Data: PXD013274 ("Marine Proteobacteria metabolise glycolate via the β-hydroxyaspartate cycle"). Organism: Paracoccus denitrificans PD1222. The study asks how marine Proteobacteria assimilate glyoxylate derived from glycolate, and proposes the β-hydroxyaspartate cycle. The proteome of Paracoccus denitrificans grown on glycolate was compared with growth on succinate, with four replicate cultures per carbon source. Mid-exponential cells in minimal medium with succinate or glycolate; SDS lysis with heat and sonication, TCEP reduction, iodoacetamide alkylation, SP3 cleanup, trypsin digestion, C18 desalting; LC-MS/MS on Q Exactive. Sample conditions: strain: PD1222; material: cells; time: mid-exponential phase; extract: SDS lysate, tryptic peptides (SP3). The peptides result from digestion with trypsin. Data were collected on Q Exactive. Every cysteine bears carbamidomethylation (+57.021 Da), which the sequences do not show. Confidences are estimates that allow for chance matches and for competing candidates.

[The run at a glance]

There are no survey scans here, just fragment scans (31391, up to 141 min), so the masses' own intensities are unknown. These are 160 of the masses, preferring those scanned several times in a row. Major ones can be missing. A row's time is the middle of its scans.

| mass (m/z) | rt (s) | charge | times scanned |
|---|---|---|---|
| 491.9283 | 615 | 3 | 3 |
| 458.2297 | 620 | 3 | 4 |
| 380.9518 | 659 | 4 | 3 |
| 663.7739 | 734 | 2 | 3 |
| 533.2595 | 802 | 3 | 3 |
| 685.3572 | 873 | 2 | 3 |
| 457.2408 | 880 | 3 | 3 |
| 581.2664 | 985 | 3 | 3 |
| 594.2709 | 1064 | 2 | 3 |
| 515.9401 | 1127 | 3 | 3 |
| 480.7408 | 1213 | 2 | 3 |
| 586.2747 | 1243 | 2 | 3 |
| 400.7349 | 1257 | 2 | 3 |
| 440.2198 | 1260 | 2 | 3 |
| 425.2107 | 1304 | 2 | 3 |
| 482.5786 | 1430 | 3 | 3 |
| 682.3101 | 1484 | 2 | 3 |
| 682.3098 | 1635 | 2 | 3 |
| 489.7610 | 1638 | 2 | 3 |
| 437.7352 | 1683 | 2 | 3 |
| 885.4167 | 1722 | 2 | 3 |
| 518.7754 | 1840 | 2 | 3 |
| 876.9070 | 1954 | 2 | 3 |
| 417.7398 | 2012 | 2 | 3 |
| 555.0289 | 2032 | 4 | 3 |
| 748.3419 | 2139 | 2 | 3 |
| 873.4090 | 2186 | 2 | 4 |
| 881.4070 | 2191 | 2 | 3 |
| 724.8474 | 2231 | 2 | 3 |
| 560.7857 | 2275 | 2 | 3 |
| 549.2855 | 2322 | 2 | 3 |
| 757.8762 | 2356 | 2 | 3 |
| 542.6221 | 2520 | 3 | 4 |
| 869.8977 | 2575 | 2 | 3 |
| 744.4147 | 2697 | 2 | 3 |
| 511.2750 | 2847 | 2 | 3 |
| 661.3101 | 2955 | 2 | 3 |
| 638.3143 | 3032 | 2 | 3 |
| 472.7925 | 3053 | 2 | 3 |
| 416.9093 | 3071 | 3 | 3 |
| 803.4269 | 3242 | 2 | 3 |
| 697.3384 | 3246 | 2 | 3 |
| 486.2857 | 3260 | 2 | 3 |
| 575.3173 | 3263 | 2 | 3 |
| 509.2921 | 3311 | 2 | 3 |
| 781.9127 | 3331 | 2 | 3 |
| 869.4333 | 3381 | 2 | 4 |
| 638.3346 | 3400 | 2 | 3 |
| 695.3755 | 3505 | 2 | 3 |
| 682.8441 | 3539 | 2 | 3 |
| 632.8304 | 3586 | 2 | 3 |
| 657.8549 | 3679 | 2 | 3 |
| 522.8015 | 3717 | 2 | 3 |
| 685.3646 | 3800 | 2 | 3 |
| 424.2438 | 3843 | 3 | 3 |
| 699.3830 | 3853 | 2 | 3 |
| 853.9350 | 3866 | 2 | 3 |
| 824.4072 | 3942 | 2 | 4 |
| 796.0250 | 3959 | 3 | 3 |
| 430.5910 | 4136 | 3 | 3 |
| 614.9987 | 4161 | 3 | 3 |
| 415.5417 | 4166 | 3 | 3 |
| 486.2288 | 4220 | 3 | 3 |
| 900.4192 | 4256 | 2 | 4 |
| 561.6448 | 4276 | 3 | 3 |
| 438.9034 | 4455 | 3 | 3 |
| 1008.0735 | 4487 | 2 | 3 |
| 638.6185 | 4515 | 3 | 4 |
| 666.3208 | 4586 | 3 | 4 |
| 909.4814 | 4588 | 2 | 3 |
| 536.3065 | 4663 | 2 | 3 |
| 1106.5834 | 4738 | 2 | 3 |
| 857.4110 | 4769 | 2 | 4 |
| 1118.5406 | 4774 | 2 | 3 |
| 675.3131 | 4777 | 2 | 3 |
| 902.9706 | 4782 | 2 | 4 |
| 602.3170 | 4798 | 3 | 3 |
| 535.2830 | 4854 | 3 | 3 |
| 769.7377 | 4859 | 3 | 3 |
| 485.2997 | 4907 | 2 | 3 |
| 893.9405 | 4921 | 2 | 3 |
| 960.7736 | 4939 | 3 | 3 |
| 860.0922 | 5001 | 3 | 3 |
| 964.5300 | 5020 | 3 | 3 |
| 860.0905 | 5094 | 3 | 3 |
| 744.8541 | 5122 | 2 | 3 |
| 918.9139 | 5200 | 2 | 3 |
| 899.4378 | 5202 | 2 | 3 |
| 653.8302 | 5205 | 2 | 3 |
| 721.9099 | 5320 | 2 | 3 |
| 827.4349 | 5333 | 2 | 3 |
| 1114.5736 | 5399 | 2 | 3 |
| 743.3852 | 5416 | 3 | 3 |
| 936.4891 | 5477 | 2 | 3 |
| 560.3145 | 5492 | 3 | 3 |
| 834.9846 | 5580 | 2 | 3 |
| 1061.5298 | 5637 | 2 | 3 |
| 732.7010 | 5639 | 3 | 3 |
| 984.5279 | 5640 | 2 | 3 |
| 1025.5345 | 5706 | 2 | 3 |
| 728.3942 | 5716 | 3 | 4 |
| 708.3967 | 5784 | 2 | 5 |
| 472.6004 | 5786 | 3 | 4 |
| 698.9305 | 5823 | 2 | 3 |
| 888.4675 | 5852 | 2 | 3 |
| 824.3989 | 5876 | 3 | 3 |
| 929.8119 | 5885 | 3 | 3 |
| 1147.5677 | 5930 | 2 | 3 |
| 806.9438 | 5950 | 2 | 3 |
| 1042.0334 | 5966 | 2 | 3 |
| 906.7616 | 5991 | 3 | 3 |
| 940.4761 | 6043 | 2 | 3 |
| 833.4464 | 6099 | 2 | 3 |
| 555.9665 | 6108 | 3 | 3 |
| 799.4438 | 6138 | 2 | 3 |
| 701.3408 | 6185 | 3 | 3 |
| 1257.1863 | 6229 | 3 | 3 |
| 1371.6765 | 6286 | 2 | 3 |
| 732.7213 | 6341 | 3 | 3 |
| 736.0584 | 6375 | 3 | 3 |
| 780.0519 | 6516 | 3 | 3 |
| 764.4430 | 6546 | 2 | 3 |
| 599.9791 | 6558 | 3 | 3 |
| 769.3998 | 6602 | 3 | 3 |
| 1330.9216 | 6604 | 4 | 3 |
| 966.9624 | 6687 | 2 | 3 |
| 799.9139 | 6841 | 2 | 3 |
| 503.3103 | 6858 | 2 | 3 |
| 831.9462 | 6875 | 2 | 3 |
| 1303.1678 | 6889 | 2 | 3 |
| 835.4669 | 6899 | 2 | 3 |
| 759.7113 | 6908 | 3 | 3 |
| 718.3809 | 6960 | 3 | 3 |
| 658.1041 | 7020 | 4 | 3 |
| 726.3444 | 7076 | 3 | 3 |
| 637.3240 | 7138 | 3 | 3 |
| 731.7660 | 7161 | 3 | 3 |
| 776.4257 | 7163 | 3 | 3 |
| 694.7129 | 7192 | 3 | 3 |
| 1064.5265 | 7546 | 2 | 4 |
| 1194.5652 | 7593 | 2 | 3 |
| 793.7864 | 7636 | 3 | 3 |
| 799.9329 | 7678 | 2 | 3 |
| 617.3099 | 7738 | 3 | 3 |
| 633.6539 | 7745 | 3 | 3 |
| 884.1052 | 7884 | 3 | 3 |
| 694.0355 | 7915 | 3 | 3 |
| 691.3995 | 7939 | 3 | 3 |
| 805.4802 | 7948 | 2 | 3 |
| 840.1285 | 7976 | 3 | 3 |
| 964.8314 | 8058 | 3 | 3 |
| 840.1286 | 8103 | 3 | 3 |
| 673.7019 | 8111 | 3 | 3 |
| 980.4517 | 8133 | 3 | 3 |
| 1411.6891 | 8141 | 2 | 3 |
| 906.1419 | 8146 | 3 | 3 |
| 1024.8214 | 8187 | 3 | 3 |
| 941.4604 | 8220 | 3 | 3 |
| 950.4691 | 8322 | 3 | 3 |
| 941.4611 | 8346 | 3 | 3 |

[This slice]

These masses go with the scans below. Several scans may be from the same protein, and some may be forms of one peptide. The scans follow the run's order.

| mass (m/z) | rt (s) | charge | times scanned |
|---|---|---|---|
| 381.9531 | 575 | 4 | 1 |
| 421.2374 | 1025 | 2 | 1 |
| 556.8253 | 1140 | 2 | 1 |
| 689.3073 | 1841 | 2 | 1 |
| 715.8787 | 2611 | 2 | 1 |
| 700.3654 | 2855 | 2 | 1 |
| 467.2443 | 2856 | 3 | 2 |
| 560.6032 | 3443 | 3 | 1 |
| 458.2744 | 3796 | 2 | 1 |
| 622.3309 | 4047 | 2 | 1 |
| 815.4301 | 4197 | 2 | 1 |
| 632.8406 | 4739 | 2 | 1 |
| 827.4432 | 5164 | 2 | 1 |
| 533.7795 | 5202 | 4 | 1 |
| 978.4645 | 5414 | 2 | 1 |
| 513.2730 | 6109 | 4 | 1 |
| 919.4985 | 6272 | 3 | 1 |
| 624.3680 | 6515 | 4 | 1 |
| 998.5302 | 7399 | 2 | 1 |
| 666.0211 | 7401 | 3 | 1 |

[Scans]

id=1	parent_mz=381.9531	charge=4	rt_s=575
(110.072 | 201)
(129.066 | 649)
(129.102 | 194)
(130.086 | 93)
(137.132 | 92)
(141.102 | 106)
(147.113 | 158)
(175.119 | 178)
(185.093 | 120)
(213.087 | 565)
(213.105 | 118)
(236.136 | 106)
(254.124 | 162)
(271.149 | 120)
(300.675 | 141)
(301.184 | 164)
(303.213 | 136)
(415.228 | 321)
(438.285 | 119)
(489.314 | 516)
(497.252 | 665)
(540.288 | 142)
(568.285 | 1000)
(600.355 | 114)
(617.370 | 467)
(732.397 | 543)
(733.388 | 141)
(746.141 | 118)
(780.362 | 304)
What it could be: {"GANRPEAPDQSVRK": 0.99}
Protein: 3-hydroxyacyl-CoA dehydrogenase (Pden_2871, A1B611)
Peaks accounted for: 129.066 = b2, 213.087 = int. PD, 732.397 = y6, 489.314 = y4, 617.370 = y5, 415.228 = y7^2, 129.102 = y1-H2O, 147.113 = y1, 300.675 = y5-NH3^2, 303.213 = y2, 271.149 = int. NR, 185.093 = int. PD-CO, 130.086 = y1-NH3

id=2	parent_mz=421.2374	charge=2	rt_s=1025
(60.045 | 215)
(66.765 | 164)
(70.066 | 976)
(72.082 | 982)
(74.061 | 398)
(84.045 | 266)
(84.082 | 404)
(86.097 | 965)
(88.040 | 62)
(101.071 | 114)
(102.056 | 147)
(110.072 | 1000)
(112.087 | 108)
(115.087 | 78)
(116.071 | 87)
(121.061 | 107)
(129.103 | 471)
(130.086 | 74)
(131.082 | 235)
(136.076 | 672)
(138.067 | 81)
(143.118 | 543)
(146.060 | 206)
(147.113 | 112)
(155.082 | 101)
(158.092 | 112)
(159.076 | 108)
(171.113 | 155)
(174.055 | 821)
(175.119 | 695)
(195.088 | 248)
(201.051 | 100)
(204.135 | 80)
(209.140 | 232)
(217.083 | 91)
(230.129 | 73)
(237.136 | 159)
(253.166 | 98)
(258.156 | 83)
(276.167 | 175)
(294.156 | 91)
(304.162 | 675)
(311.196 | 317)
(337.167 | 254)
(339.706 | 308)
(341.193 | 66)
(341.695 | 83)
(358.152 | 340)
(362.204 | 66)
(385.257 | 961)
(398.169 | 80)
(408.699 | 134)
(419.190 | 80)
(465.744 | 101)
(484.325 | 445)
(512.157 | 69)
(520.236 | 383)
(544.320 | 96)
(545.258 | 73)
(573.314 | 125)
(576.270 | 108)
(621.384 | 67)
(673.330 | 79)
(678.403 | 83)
What it could be: {"YGHVPIR": 0.99}
Protein: NAD kinase (nadK, A1B0I8)
Peaks accounted for: 110.072 = immonium H, 72.082 = immonium V, 70.066 = immonium P, 86.097 = immonium L/I, 385.257 = y3, 175.119 = y1, 136.076 = immonium Y, 484.325 = y4, 358.152 = b3, 311.196 = y5^2, 339.706 = y6^2, 195.088 = int. GH, 209.140 = int. HV-CO, 237.136 = int. HV, 158.092 = y1-NH3, 112.087 = immonium R-NH3, 294.156 = int. GHV, 678.403 = y6, 621.384 = y5

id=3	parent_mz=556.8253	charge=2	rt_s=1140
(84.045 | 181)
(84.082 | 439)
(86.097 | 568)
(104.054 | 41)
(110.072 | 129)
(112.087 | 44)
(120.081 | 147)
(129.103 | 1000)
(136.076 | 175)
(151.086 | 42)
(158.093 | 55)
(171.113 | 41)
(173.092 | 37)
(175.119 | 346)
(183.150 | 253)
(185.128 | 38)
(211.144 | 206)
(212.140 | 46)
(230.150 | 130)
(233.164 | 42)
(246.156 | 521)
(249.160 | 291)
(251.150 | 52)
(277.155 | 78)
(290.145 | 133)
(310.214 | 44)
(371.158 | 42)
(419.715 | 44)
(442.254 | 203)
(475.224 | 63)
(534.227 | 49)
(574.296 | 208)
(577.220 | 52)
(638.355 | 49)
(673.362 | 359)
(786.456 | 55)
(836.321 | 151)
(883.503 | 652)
What it could be: {"KTPIVVNDAR": 0.99}
Protein: 3-hydroxyacyl-CoA dehydrogenase (Pden_2871, A1B611)
Peaks accounted for: 883.503 = y8, 86.097 = immonium L/I, 246.156 = y2, 84.082 = immonium K-NH3, 673.362 = y6, 175.119 = y1, 183.150 = int. PI-CO, 574.296 = y5, 211.144 = int. PI, 442.254 = y8^2, 230.150 = b2, 475.224 = y4, 158.093 = y1-NH3, 786.456 = y7, 638.355 = int. PIVVND, 212.140 = b2-H2O, 112.087 = immonium R-NH3, 310.214 = int. PIV

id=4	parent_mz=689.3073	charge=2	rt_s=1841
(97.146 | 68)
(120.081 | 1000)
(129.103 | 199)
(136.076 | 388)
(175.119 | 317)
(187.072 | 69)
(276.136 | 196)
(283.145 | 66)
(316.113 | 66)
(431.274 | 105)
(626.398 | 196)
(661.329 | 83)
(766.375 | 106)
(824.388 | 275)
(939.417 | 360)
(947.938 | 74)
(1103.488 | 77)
What it could be: {"AGFYDYDDAGKR": 0.99}
Protein: 3-hydroxyacyl-CoA dehydrogenase (Pden_2871, A1B611)
Peaks accounted for: 120.081 = immonium F, 136.076 = immonium Y, 939.417 = y8, 175.119 = y1, 824.388 = y7, 276.136 = b3, 431.274 = y4, 661.329 = y6, 187.072 = int. DA

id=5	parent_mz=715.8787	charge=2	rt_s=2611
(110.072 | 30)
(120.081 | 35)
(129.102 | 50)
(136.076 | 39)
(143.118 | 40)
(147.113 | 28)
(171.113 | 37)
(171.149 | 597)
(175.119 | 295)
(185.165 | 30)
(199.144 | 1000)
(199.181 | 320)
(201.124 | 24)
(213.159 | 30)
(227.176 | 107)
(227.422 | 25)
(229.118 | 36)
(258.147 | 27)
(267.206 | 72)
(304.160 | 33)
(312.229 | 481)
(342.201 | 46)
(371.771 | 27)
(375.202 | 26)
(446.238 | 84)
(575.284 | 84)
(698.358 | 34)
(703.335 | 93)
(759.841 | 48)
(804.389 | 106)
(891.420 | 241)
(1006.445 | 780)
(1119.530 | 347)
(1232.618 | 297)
What it could be: {"VVLIDSTQEAAER": 0.99}
Protein: 3-hydroxyacyl-CoA dehydrogenase (Pden_2871, A1B611)
Peaks accounted for: 199.144 = b2, 1006.445 = y9, 171.149 = a2, 312.229 = b3, 1119.530 = y10, 199.181 = int. LI-CO, 1232.618 = y11, 175.119 = y1, 891.420 = y8, 227.176 = int. LI, 804.389 = y7, 703.335 = y6, 575.284 = y5, 446.238 = y4, 342.201 = int. LID, 229.118 = int. ID, 304.160 = y2, 185.165 = int. VL-CO, 213.159 = int. VL, 375.202 = y3, 201.124 = int. ID-CO

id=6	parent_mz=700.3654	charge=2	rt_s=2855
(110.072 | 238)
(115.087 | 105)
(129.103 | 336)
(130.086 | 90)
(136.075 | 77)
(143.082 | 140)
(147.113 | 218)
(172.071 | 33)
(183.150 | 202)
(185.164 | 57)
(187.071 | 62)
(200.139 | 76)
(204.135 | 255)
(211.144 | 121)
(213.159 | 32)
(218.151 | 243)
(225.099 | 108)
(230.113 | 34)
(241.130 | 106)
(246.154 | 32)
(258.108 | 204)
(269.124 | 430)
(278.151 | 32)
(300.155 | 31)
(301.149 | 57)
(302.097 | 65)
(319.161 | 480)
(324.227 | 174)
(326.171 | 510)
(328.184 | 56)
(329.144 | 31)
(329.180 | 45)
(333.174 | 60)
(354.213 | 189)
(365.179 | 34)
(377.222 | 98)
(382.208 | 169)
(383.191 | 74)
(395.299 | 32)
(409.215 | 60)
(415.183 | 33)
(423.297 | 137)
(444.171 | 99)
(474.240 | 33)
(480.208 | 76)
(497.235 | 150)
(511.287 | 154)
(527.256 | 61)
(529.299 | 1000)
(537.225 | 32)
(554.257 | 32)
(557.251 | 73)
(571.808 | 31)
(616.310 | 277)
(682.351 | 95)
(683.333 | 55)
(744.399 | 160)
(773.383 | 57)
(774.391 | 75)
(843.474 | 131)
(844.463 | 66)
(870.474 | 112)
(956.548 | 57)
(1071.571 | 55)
What it could be: {"AADADLVKPWDAK": 0.99}
Protein: 3-hydroxyacyl-CoA dehydrogenase (Pden_2871, A1B611)
Peaks accounted for: 129.103 = y1-H2O, 616.310 = y5, 218.151 = y2, 147.113 = y1, 258.108 = b3, 744.399 = y6, 143.082 = b2, 843.474 = y7, 115.087 = a2, 444.171 = b5, 130.086 = y1-NH3, 200.139 = y2-H2O, 557.251 = b6, 302.097 = int. DAD, 527.256 = int. KPWD, 333.174 = y3, 956.548 = y8, 301.149 = a4, 328.184 = int. DLV, 1071.571 = y9, 230.113 = a3, 415.183 = int. DADL, 300.155 = int. ADL, 329.144 = b4, 571.808 = y10^2

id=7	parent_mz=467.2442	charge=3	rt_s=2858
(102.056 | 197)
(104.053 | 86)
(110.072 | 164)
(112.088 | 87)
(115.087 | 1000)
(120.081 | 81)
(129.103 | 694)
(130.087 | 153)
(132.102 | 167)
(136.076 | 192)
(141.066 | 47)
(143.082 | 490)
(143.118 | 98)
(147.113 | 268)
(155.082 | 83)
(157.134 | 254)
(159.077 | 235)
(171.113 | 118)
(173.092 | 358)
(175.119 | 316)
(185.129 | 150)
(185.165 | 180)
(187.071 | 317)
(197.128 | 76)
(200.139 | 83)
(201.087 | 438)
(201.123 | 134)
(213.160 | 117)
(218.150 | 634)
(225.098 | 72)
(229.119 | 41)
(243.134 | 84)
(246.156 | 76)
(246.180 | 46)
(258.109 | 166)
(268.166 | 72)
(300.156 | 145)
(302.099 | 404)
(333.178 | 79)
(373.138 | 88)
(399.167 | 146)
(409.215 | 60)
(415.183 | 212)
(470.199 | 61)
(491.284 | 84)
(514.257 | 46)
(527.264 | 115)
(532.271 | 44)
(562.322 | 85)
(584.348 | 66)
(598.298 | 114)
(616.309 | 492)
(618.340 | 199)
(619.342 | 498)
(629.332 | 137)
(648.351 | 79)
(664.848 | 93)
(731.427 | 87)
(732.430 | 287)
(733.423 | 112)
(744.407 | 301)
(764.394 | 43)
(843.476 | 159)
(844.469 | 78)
Same neutral mass as scan 6, at another charge and at about the same time. Recurring here: scan 6's b2, b3, y1, y2, y3, y5, y6 and y7.
What it could be: {"AADADLVKPWDAK": 0.99}
Protein: 3-hydroxyacyl-CoA dehydrogenase (Pden_2871, A1B611)
Peaks accounted for: 115.087 = a2, 129.103 = y1-H2O, 218.150 = y2, 616.309 = y5, 143.082 = b2, 302.099 = int. DAD, 744.407 = y6, 147.113 = y1, 415.183 = int. DADL, 258.109 = b3, 843.476 = y7, 130.087 = y1-NH3, 399.167 = int. PWD, 300.156 = int. ADL, 629.332 = y11^2, 201.123 = y2-NH3, 527.264 = int. KPWD, 598.298 = y5-H2O, 664.848 = y12^2, 373.138 = int. ADAD, 200.139 = y2-H2O, 333.178 = y3

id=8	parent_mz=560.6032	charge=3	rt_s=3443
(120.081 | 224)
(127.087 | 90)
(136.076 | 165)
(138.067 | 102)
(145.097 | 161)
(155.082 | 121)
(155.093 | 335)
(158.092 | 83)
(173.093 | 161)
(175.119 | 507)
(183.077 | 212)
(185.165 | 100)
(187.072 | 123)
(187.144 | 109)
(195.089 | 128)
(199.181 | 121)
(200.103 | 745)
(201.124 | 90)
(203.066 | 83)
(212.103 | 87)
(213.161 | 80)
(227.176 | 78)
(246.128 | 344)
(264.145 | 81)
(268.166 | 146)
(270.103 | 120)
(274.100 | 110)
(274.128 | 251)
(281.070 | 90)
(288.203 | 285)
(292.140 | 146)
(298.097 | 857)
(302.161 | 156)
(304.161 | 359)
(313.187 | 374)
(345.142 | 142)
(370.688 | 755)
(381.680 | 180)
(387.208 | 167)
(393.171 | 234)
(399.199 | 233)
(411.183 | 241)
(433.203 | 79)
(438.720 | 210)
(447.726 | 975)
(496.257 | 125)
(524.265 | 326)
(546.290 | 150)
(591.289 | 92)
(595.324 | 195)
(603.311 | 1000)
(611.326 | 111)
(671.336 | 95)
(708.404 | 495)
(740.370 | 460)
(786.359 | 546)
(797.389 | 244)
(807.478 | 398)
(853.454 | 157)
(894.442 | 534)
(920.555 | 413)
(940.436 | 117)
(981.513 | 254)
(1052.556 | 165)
What it could be: {"HCLLFDPGHGLEER": 0.99}
Protein: NAD kinase (nadK, A1B0I8)
Peaks accounted for: 603.311 = y5, 447.726 = y8^2, 298.097 = b2, 370.688 = y6^2, 786.359 = b6, 894.442 = y8, 175.119 = y1, 740.370 = y6, 304.161 = y2, 524.265 = b4, 797.389 = y7, 411.183 = b3, 393.171 = b3-H2O, 399.199 = y7^2, 120.081 = immonium F, 438.720 = y8-H2O^2, 387.208 = int. CLL, 302.161 = y5^2, 546.290 = y4, 292.140 = int. PGH, 195.089 = int. GH, 199.181 = int. LL-CO, 155.082 = int. PG, 270.103 = a2, 940.436 = b8, 671.336 = b5, 591.289 = int. PGHGLE, 127.087 = int. PG-CO, 158.092 = y1-NH3, 433.203 = y3, 227.176 = int. LL
Looks chimeric with: AQLVIVYGTR (2+), giving 200.103 = b2, 313.187 = b3, 595.324 = y5, 708.404 = y6, 807.478 = y7, 920.555 = y8

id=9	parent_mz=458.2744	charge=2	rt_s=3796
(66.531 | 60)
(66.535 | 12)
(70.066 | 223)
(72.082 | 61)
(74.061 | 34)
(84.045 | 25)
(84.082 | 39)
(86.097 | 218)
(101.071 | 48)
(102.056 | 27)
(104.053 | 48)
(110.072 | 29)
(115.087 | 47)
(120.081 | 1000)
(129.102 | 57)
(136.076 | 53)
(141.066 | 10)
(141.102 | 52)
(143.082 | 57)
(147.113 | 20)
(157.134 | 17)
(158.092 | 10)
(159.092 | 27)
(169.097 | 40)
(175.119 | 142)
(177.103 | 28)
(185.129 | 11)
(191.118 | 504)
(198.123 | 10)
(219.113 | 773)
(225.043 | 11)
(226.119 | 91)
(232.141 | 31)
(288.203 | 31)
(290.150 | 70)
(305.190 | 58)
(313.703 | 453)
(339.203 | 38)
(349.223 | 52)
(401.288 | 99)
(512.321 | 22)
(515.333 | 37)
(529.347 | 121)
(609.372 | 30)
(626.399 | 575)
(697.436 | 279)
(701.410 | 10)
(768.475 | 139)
What it could be: {"FAAPQLLR": 0.99}
Protein: 3-hydroxyacyl-CoA dehydrogenase (Pden_2871, A1B611)
Peaks accounted for: 120.081 = immonium F, 219.113 = b2, 626.399 = y5, 191.118 = a2, 313.703 = y5^2, 697.436 = y6, 70.066 = immonium P, 86.097 = immonium L/I, 175.119 = y1, 768.475 = y7, 529.347 = y4, 401.288 = y3, 226.119 = int. PQ, 290.150 = b3, 305.190 = y5-NH3^2, 143.082 = int. AA, 349.223 = y6^2, 141.102 = int. AP-CO, 101.071 = immonium Q, 115.087 = int. AA-CO, 169.097 = int. AP, 339.203 = int. PQL, 288.203 = y2, 609.372 = y5-NH3, 84.045 = immonium Q-NH3, 512.321 = y4-NH3, 158.092 = y1-NH3, 198.123 = int. PQ-CO

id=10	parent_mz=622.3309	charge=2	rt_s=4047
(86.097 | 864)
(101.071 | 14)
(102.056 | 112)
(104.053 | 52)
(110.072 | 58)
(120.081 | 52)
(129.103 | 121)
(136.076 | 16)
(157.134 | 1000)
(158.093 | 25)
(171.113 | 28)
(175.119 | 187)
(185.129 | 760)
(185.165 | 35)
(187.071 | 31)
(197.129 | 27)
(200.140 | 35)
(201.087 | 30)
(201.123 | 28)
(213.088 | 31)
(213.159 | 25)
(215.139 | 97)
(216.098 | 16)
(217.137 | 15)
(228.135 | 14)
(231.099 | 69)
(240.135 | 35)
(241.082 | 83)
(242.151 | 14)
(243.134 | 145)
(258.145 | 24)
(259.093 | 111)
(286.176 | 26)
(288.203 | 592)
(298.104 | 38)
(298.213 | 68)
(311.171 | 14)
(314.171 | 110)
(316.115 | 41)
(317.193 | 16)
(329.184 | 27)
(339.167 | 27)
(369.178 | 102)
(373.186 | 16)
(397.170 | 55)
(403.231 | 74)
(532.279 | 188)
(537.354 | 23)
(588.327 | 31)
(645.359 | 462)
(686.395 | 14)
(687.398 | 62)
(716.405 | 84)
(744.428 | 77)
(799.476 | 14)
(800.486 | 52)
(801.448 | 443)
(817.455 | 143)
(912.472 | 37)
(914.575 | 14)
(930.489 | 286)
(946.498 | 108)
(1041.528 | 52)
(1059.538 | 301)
What it could be: {"ALEEGVLEDIR": 0.99}
Protein: 3-hydroxyacyl-CoA dehydrogenase (Pden_2871, A1B611)
Peaks accounted for: 157.134 = a2, 86.097 = immonium L/I, 185.129 = b2, 288.203 = y2, 645.359 = y5, 801.448 = y7, 1059.538 = y9, 930.489 = y8, 532.279 = y4, 175.119 = y1, 243.134 = int. LE, 102.056 = immonium E, 259.093 = int. EE, 314.171 = b3, 215.139 = int. LE-CO, 241.082 = int. EE-H2O, 744.428 = y6, 403.231 = y3, 231.099 = int. EE-CO, 1041.528 = y9-H2O, 316.115 = int. EEG, 298.104 = int. EEG-H2O, 912.472 = y8-H2O, 185.165 = int. VL-CO, 187.071 = int. EG, 286.176 = a3, 213.159 = int. VL, 158.093 = y1-NH3
Looks chimeric with: IGSALLVNGAGLR (2+), giving 171.113 = b2, 258.145 = b3, 329.184 = b4, 686.395 = y7, 799.476 = y8

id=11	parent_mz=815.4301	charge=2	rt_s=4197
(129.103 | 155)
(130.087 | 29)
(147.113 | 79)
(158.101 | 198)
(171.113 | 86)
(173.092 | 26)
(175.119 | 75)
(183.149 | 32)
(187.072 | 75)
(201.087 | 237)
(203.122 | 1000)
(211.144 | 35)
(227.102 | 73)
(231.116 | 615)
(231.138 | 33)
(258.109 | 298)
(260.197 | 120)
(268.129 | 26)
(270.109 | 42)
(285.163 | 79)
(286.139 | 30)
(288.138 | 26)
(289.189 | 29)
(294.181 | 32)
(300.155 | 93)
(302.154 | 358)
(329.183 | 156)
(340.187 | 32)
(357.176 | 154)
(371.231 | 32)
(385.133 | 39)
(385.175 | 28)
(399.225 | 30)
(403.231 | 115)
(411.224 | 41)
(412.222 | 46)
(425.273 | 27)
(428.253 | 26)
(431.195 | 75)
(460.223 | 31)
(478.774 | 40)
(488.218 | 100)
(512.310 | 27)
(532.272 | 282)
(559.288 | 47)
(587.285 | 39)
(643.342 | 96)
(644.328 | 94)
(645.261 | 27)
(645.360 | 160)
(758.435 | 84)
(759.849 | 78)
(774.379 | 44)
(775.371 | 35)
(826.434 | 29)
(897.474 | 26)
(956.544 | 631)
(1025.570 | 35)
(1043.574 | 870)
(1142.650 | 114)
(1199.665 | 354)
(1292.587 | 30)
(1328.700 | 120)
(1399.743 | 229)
What it could be: {"MVAEGVSPTLIENAAK": 0.99}
Protein: 3-hydroxyacyl-CoA dehydrogenase (Pden_2871, A1B611)
Peaks accounted for: 203.122 = a2, 1043.574 = y10, 956.544 = y9, 231.116 = b2, 302.154 = b3, 1199.665 = y12, 258.109 = int. AEG, 532.272 = y5, 201.087 = int. AE, 1399.743 = y14, 645.360 = y6, 129.103 = y1-H2O, 357.176 = int. IEN, 1328.700 = y13, 403.231 = y4, 1142.650 = y11, 488.218 = b5, 300.155 = int. VAE, 171.113 = int. VA, 758.435 = y7, 147.113 = y1, 187.072 = int. EG, 431.195 = b4, 559.288 = a6, 478.774 = y9^2, 587.285 = b6, 1025.570 = y10-H2O, 460.223 = a5, 286.139 = int. EGV, 399.225 = int. SPTL, 289.189 = y3, 130.087 = y1-NH3, 425.273 = int. PTLI, 173.092 = int. AE-CO, 268.129 = int. EGV-H2O

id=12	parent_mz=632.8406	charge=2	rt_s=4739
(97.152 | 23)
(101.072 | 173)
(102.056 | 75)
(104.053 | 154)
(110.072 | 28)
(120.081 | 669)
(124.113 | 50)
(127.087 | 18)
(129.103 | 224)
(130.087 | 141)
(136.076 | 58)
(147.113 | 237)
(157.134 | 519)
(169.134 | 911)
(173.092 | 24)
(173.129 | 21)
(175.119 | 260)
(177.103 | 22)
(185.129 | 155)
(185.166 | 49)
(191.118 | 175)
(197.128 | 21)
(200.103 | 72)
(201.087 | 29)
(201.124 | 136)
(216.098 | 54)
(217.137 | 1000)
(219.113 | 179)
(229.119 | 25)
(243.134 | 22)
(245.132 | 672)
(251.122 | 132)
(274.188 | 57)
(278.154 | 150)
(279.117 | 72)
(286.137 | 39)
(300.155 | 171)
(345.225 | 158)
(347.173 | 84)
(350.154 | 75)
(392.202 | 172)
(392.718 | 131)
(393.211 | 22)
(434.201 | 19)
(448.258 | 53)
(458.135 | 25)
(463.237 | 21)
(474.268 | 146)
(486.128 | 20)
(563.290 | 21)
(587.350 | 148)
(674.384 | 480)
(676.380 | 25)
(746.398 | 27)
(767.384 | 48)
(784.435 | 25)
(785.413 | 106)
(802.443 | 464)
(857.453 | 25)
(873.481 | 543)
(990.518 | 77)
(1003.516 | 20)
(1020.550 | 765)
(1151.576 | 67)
What it could be: {"LMFAQSLEAVR": 0.99}
Protein: 3-hydroxyacyl-CoA dehydrogenase (Pden_2871, A1B611)
Peaks accounted for: 217.137 = a2, 1020.550 = y9, 245.132 = b2, 120.081 = immonium F, 873.481 = y8, 674.384 = y6, 802.443 = y7, 175.119 = y1, 219.113 = int. FA, 191.118 = int. FA-CO, 101.072 = immonium Q, 392.202 = b3, 300.155 = int. EAV, 345.225 = y3, 104.053 = immonium M, 587.350 = y5, 474.268 = y4, 201.124 = int. SL, 251.122 = int. MF-CO, 392.718 = y7-H2O^2, 785.413 = y7-NH3, 347.173 = int. FAQ, 102.056 = immonium E, 350.154 = int. MFA, 279.117 = int. MF, 200.103 = int. AQ, 274.188 = y2, 216.098 = int. QS, 201.087 = int. EA, 784.435 = y7-H2O, 173.092 = int. EA-CO, 243.134 = int. LE, 393.211 = y7-NH3^2, 463.237 = b4, 173.129 = int. SL-CO, 1003.516 = y9-NH3, 434.201 = int. FAQS

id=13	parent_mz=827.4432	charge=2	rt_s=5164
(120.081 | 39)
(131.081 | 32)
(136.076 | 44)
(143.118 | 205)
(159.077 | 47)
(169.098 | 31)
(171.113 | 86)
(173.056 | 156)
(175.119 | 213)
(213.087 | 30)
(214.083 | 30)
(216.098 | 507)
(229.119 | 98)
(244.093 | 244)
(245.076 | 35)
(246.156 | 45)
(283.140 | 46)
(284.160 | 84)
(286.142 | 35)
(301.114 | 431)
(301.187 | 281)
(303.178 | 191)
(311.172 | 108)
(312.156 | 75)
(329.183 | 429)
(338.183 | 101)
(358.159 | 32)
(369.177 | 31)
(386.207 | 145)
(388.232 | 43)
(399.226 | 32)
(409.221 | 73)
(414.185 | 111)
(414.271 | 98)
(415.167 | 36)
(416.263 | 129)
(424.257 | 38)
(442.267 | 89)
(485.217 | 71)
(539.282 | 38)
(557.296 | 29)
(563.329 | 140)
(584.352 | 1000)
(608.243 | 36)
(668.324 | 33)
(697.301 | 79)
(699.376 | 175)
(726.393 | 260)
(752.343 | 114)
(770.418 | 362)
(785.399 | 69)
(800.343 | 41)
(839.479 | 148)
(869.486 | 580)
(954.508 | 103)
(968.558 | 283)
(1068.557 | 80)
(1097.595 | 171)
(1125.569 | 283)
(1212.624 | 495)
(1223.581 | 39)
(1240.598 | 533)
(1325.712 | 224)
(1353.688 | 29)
What it could be: {"SAGLIDEVVADPVAAAR": 0.80, "SAGIIDEVVADPVAAAR": 0.20}
These differ only by I and L, which have the same mass.
Protein: 3-hydroxyacyl-CoA dehydrogenase (Pden_2871, A1B611)
Peaks accounted for (top candidate): 584.352 = y6, 869.486 = y9, 216.098 = b3, 1212.624 = y12, 329.183 = b4, 770.418 = y8, 968.558 = y10, 301.187 = a4, 1325.712 = y13, 175.119 = y1, 143.118 = int. GL-CO, 699.376 = y7, 1097.595 = y11, 311.172 = b4-H2O, 414.271 = a5, 229.119 = int. ID, 442.267 = b5, 171.113 = int. GL, 312.156 = int. DPV, 785.399 = b8, 159.077 = b2, 246.156 = y2, 388.232 = y4, 424.257 = b5-H2O, 539.282 = b6-H2O, 245.076 = int. DE, 286.142 = int. VAD, 668.324 = b7-H2O, 399.226 = int. GLID, 131.081 = a2, 358.159 = int. IDE, 213.087 = int. DP, 557.296 = b6

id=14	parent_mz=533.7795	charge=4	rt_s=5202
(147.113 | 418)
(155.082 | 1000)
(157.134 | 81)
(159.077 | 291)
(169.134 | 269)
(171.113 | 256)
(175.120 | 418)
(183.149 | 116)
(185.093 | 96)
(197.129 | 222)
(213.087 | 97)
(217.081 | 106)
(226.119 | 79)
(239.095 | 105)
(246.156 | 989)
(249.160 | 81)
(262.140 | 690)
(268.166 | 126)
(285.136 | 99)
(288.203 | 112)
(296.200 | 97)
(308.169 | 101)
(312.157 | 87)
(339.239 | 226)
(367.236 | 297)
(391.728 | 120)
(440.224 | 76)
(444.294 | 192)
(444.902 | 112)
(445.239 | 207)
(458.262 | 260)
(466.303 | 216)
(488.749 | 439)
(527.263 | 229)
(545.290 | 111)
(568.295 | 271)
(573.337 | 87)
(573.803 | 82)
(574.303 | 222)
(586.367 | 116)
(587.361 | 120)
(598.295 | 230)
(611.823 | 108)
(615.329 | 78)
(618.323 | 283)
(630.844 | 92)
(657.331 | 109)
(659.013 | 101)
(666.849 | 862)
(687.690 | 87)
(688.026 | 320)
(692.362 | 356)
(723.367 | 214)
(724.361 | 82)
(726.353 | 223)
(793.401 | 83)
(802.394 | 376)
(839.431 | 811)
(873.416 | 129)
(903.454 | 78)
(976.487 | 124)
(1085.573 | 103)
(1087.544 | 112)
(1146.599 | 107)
What it could be: {"ASARPDQFIGIHFFSPVDK": 0.99}
Protein: 3-hydroxyacyl-CoA dehydrogenase (Pden_2871, A1B611)
Peaks accounted for: 839.431 = y7, 262.140 = y2, 488.749 = y8^2, 147.113 = y1, 692.362 = y6, 159.077 = b2, 458.262 = y4, 598.295 = b6, 726.353 = b7, 873.416 = b8, 976.487 = y8, 545.290 = y5, 1146.599 = y10, 308.169 = int. GIH, 312.157 = int. PVD, 687.690 = y18^3, 573.803 = y10^2, 440.224 = int. ARPD

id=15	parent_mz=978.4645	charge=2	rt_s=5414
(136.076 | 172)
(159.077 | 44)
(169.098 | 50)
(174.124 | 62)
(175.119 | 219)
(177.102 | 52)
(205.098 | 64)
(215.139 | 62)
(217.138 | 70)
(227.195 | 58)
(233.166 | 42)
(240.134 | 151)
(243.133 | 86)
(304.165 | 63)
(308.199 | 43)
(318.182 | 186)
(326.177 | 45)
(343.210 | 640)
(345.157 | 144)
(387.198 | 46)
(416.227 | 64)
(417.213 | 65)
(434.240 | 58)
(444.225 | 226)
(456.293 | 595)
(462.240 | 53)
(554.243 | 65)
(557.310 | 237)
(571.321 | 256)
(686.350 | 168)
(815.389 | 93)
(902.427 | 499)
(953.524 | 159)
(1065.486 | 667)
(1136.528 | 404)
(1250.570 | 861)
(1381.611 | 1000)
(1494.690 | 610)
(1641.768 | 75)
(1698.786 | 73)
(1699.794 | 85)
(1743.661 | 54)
What it could be: {"GTVGFLMNAYSEDDLPAR": 0.99}
Protein: NAD kinase (nadK, A1B0I8)
Peaks accounted for: 1381.611 = y12, 1250.570 = y11, 1065.486 = y9, 343.210 = y3, 1494.690 = y13, 456.293 = y4, 902.427 = y8, 1136.528 = y10, 571.321 = y5, 557.310 = b6-H2O, 444.225 = b5-H2O, 175.119 = y1, 318.182 = int. GFL, 136.076 = immonium Y, 686.350 = y6, 240.134 = b3-H2O, 815.389 = y7, 1699.794 = y15+i, 1641.768 = y14, 1698.786 = y15, 205.098 = int. GF, 304.165 = int. VGF, 434.240 = a5, 462.240 = b5, 177.102 = int. GF-CO, 169.098 = int. PA, 159.077 = b2

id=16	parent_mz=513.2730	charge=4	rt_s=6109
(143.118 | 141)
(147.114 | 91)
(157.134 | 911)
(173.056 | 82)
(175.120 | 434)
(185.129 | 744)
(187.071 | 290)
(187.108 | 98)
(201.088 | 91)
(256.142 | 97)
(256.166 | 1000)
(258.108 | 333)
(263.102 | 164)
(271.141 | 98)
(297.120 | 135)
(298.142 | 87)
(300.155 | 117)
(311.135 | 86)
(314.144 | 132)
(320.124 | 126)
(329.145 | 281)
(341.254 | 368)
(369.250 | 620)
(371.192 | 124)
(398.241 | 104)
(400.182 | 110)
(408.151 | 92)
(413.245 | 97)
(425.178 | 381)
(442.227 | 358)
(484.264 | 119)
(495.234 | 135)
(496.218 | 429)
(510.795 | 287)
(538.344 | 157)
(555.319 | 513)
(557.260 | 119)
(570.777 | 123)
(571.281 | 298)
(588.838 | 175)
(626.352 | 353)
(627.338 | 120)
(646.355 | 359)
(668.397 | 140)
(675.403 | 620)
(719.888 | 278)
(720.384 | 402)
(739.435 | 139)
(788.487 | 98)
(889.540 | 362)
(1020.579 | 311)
What it could be: {"QGGAQAVFDGVMTLHHLLR": 0.99}
Protein: 3-hydroxyacyl-CoA dehydrogenase (Pden_2871, A1B611)
Peaks accounted for: 675.403 = y5, 175.120 = y1, 496.218 = b6-NH3, 720.384 = y12^2+i, 425.178 = b5-NH3, 889.540 = y7, 646.355 = y11^2, 1020.579 = y8, 510.795 = y8^2, 719.888 = y12^2, 588.838 = y10^2, 538.344 = y4, 495.234 = b6-H2O, 297.120 = b4-NH3, 314.144 = b4, 320.124 = int. FDG, 271.141 = int. AQA, 788.487 = y6

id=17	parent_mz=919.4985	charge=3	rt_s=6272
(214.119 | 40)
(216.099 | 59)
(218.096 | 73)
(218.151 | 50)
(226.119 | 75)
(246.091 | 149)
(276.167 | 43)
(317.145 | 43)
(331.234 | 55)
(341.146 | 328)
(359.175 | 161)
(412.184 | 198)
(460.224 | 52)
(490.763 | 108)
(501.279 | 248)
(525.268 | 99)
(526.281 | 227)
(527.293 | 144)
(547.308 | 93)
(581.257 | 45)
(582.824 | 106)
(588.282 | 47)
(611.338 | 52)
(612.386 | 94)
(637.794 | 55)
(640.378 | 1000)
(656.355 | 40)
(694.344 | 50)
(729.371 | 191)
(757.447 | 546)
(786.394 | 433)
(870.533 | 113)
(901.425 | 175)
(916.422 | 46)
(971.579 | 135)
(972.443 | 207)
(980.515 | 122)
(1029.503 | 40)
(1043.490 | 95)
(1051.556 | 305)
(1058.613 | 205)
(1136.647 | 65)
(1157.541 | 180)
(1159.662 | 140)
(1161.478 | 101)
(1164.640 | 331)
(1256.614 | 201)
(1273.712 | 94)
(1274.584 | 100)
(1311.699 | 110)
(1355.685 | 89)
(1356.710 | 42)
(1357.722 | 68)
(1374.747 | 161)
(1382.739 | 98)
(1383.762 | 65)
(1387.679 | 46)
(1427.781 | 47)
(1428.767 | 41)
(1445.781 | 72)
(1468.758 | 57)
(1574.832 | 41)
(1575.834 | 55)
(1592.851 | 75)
What it could be: {"RAEAVIPQDAIFATNTSTLPISELAK": 0.99}
Protein: 3-hydroxyacyl-CoA dehydrogenase (Pden_2871, A1B611)
Peaks accounted for: 640.378 = b6, 757.447 = y7, 1164.640 = b11, 341.146 = int. PQD, 1051.556 = b10, 526.281 = b10^2, 1058.613 = y10, 412.184 = int. PQDA, 1374.747 = y13, 527.293 = b5, 1159.662 = y11, 971.579 = y9, 980.515 = b9, 870.533 = y8, 1311.699 = b12, 490.763 = b9^2, 582.824 = b11^2, 525.268 = int. PQDAI, 1382.739 = b13, 612.386 = a6, 1273.712 = y12, 547.308 = y5, 1592.851 = y15, 226.119 = int. PQ, 1445.781 = y14, 1357.722 = y13-NH3, 1136.647 = a11, 216.099 = int. TN, 1575.834 = y15-NH3, 331.234 = y3, 611.338 = int. PISELA, 218.151 = y2, 1427.781 = y14-H2O, 317.145 = int. TNT, 1574.832 = y15-H2O, 1428.767 = y14-NH3, 656.355 = b12^2

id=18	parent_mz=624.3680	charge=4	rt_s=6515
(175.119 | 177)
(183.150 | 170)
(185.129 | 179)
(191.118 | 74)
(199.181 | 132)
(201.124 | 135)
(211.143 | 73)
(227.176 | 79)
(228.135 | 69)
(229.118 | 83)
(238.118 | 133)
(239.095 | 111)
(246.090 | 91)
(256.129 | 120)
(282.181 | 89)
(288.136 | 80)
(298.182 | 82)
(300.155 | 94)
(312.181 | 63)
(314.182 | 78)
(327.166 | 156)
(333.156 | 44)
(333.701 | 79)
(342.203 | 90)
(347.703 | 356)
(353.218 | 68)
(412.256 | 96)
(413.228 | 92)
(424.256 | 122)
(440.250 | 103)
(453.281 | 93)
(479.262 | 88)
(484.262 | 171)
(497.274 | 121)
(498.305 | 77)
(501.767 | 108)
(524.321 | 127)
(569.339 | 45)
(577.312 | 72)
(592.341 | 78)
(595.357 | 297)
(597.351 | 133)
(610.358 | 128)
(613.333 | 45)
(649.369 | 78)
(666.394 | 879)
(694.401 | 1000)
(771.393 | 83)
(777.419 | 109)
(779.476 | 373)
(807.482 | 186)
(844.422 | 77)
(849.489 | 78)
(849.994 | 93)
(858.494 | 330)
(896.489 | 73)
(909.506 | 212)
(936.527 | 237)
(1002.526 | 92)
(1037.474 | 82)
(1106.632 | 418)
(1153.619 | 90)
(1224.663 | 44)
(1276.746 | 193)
What it could be: {"GGKPIAAALPGTALGIGLELPLATHR": 0.80, "GGKPIAAALPGTALGIGLEIPLATHR": 0.20}
These differ only by I and L, which have the same mass.
Protein: 3-hydroxyacyl-CoA dehydrogenase (Pden_2871, A1B611)
Peaks accounted for (top candidate): 694.401 = y6, 666.394 = b8, 1106.632 = y10, 779.476 = b9, 347.703 = y6^2, 858.494 = y17^2, 595.357 = b7, 936.527 = y8, 1276.746 = y12, 807.482 = y7, 185.129 = int. IA, 175.119 = y1, 484.262 = y4, 183.150 = int. PI-CO, 327.166 = int. PGTA, 597.351 = y5, 238.118 = int. PGT-H2O, 610.358 = y11^2, 524.321 = b6, 424.256 = int. PIAAA, 497.274 = int. PGTALG, 256.129 = int. PGT, 440.250 = int. PGTAL, 300.155 = int. GLE, 849.994 = y17-H2O^2+i, 453.281 = b5, 413.228 = y3, 282.181 = int. PIA, 298.182 = b7^2, 333.701 = b8^2, 849.489 = y17-H2O^2, 649.369 = b8-NH3, 211.143 = int. PI, 228.135 = int. GIG, 353.218 = int. PIAA, 312.181 = y2

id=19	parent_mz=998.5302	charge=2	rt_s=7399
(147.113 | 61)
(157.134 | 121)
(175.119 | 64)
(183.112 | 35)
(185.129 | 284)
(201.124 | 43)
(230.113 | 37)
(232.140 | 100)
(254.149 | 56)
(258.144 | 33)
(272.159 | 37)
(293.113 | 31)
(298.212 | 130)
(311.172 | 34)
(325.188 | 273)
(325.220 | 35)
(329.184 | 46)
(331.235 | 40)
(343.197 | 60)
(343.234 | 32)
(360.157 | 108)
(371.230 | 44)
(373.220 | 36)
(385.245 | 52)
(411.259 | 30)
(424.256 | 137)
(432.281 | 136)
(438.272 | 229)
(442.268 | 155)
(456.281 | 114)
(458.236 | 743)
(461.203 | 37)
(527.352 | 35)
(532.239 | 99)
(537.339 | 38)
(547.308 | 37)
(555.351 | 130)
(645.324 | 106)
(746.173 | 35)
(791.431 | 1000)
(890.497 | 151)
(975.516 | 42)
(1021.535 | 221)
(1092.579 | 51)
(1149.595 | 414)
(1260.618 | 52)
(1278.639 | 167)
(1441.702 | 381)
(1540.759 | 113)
What it could be: {"ALLSAVYEGAMVPFDTALK": 0.99}
Protein: 3-hydroxyacyl-CoA dehydrogenase (Pden_2871, A1B611)
Peaks accounted for: 791.431 = y7, 1149.595 = y11, 1441.702 = y13, 185.129 = b2, 438.272 = b5-H2O, 1021.535 = y9, 1278.639 = y12, 890.497 = y8, 432.281 = y4, 555.351 = b6, 298.212 = b3, 157.134 = a2, 456.281 = b5, 1540.759 = y14, 360.157 = int. PFD, 645.324 = int. PFDTAL, 532.239 = int. PFDTA, 147.113 = y1, 254.149 = int. LSA-H2O, 1260.618 = y12-H2O, 385.245 = b4, 1092.579 = y10, 371.230 = int. LSAV, 201.124 = int. LS, 975.516 = b10, 331.235 = y3, 537.339 = b6-H2O, 547.308 = y5, 461.203 = int. PFDT, 272.159 = int. LSA, 527.352 = a6, 183.112 = int. LS-H2O, 258.144 = int. SAV, 293.113 = int. YE

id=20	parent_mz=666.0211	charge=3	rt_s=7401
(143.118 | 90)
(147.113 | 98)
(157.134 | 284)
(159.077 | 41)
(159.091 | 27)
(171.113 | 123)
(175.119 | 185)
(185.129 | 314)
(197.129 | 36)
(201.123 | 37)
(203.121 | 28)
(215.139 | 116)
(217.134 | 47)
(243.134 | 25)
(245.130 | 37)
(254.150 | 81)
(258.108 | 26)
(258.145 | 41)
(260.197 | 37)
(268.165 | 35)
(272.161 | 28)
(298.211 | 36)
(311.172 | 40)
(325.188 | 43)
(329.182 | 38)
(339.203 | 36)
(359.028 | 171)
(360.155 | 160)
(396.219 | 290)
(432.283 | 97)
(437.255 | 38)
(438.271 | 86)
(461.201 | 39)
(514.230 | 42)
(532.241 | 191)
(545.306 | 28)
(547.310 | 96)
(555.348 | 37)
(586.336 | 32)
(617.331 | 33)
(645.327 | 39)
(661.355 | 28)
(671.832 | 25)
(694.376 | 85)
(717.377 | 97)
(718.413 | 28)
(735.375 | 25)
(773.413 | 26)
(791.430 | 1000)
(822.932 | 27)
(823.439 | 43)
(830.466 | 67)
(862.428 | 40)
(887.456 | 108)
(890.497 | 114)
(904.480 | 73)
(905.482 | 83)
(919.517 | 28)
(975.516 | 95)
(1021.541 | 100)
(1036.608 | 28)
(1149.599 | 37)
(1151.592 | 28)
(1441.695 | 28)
The same neutral mass as scan 19, in a different charge state and at about the same time. Recurring here: that scan's y1, y4, y5, y7, y8, y9, y11 and y13.
What it could be: {"ALLSAVYEGAMVPFDTALK": 0.99}
Protein: 3-hydroxyacyl-CoA dehydrogenase (Pden_2871, A1B611)
Peaks accounted for: 791.430 = y7, 185.129 = b2, 396.219 = y7^2, 157.134 = a2, 532.241 = int. PFDTA, 360.155 = int. PFD, 171.113 = int. AV, 890.497 = y8, 1021.541 = y9, 147.113 = y1, 432.283 = y4, 547.310 = y5, 975.516 = b10, 143.118 = int. AV-CO, 438.271 = b5-H2O, 694.376 = y6, 905.482 = b9+i, 254.150 = int. LSA-H2O, 904.480 = b9, 217.134 = int. PF-CO, 258.145 = int. SAV, 159.077 = int. SA, 461.201 = int. PFDT, 645.327 = int. PFDTAL, 245.130 = int. PF, 1149.599 = y11, 260.197 = y2, 201.123 = int. LS, 555.348 = b6, 298.211 = b3, 197.129 = int. VP, 272.161 = int. LSA, 1441.695 = y13, 718.413 = b7, 258.108 = int. EGA, 773.413 = y7-H2O

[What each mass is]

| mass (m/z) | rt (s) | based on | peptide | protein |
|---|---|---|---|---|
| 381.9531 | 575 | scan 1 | GANRPEAPDQSVRK | 3-hydroxyacyl-CoA dehydrogenase (A1B611) |
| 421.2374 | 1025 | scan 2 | YGHVPIR | nadK |
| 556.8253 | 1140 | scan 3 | KTPIVVNDAR | 3-hydroxyacyl-CoA dehydrogenase (A1B611) |
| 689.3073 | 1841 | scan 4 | AGFYDYDDAGKR | 3-hydroxyacyl-CoA dehydrogenase (A1B611) |
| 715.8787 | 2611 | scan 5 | VVLIDSTQEAAER | 3-hydroxyacyl-CoA dehydrogenase (A1B611) |
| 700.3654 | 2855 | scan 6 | AADADLVKPWDAK | 3-hydroxyacyl-CoA dehydrogenase (A1B611) |
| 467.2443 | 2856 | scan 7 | AADADLVKPWDAK | 3-hydroxyacyl-CoA dehydrogenase (A1B611) |
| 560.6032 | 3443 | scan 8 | HCLLFDPGHGLEER | nadK |
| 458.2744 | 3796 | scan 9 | FAAPQLLR | 3-hydroxyacyl-CoA dehydrogenase (A1B611) |
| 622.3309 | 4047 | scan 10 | ALEEGVLEDIR | 3-hydroxyacyl-CoA dehydrogenase (A1B611) |
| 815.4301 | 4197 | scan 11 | MVAEGVSPTLIENAAK | 3-hydroxyacyl-CoA dehydrogenase (A1B611) |
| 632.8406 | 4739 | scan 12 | LMFAQSLEAVR | 3-hydroxyacyl-CoA dehydrogenase (A1B611) |
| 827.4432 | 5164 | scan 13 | SAGLIDEVVADPVAAAR (I or L uncertain) | 3-hydroxyacyl-CoA dehydrogenase (A1B611) |
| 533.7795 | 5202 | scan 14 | ASARPDQFIGIHFFSPVDK | 3-hydroxyacyl-CoA dehydrogenase (A1B611) |
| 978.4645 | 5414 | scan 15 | GTVGFLMNAYSEDDLPAR | nadK |
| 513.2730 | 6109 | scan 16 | QGGAQAVFDGVMTLHHLLR | 3-hydroxyacyl-CoA dehydrogenase (A1B611) |
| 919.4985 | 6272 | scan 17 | RAEAVIPQDAIFATNTSTLPISELAK | 3-hydroxyacyl-CoA dehydrogenase (A1B611) |
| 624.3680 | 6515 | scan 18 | GGKPIAAALPGTALGIGLELPLATHR (I or L uncertain) | 3-hydroxyacyl-CoA dehydrogenase (A1B611) |
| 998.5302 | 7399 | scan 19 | ALLSAVYEGAMVPFDTALK | 3-hydroxyacyl-CoA dehydrogenase (A1B611) |
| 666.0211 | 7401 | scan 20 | ALLSAVYEGAMVPFDTALK | 3-hydroxyacyl-CoA dehydrogenase (A1B611) |

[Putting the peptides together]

- Scans 1, 3, 4, 5, 6, 7, 9, 10, 11, 12, 13, 14, 16, 17, 18, 19 and 20: 15 peptides of 3-hydroxyacyl-CoA dehydrogenase (Pden_2871, A1B611). These scans cover residues 75-93, 107-132, 188-204, 210-222, 260-278, 310-323, 347-359, 421-465, 494-503, 521-536, 595-606, 633-654 and 700-707 of its 727 residues.
- Scans 2, 8 and 15: 3 peptides of NAD kinase (nadK, A1B0I8). These scans cover residues 24-30, 62-79 and 229-242 of its 249 residues.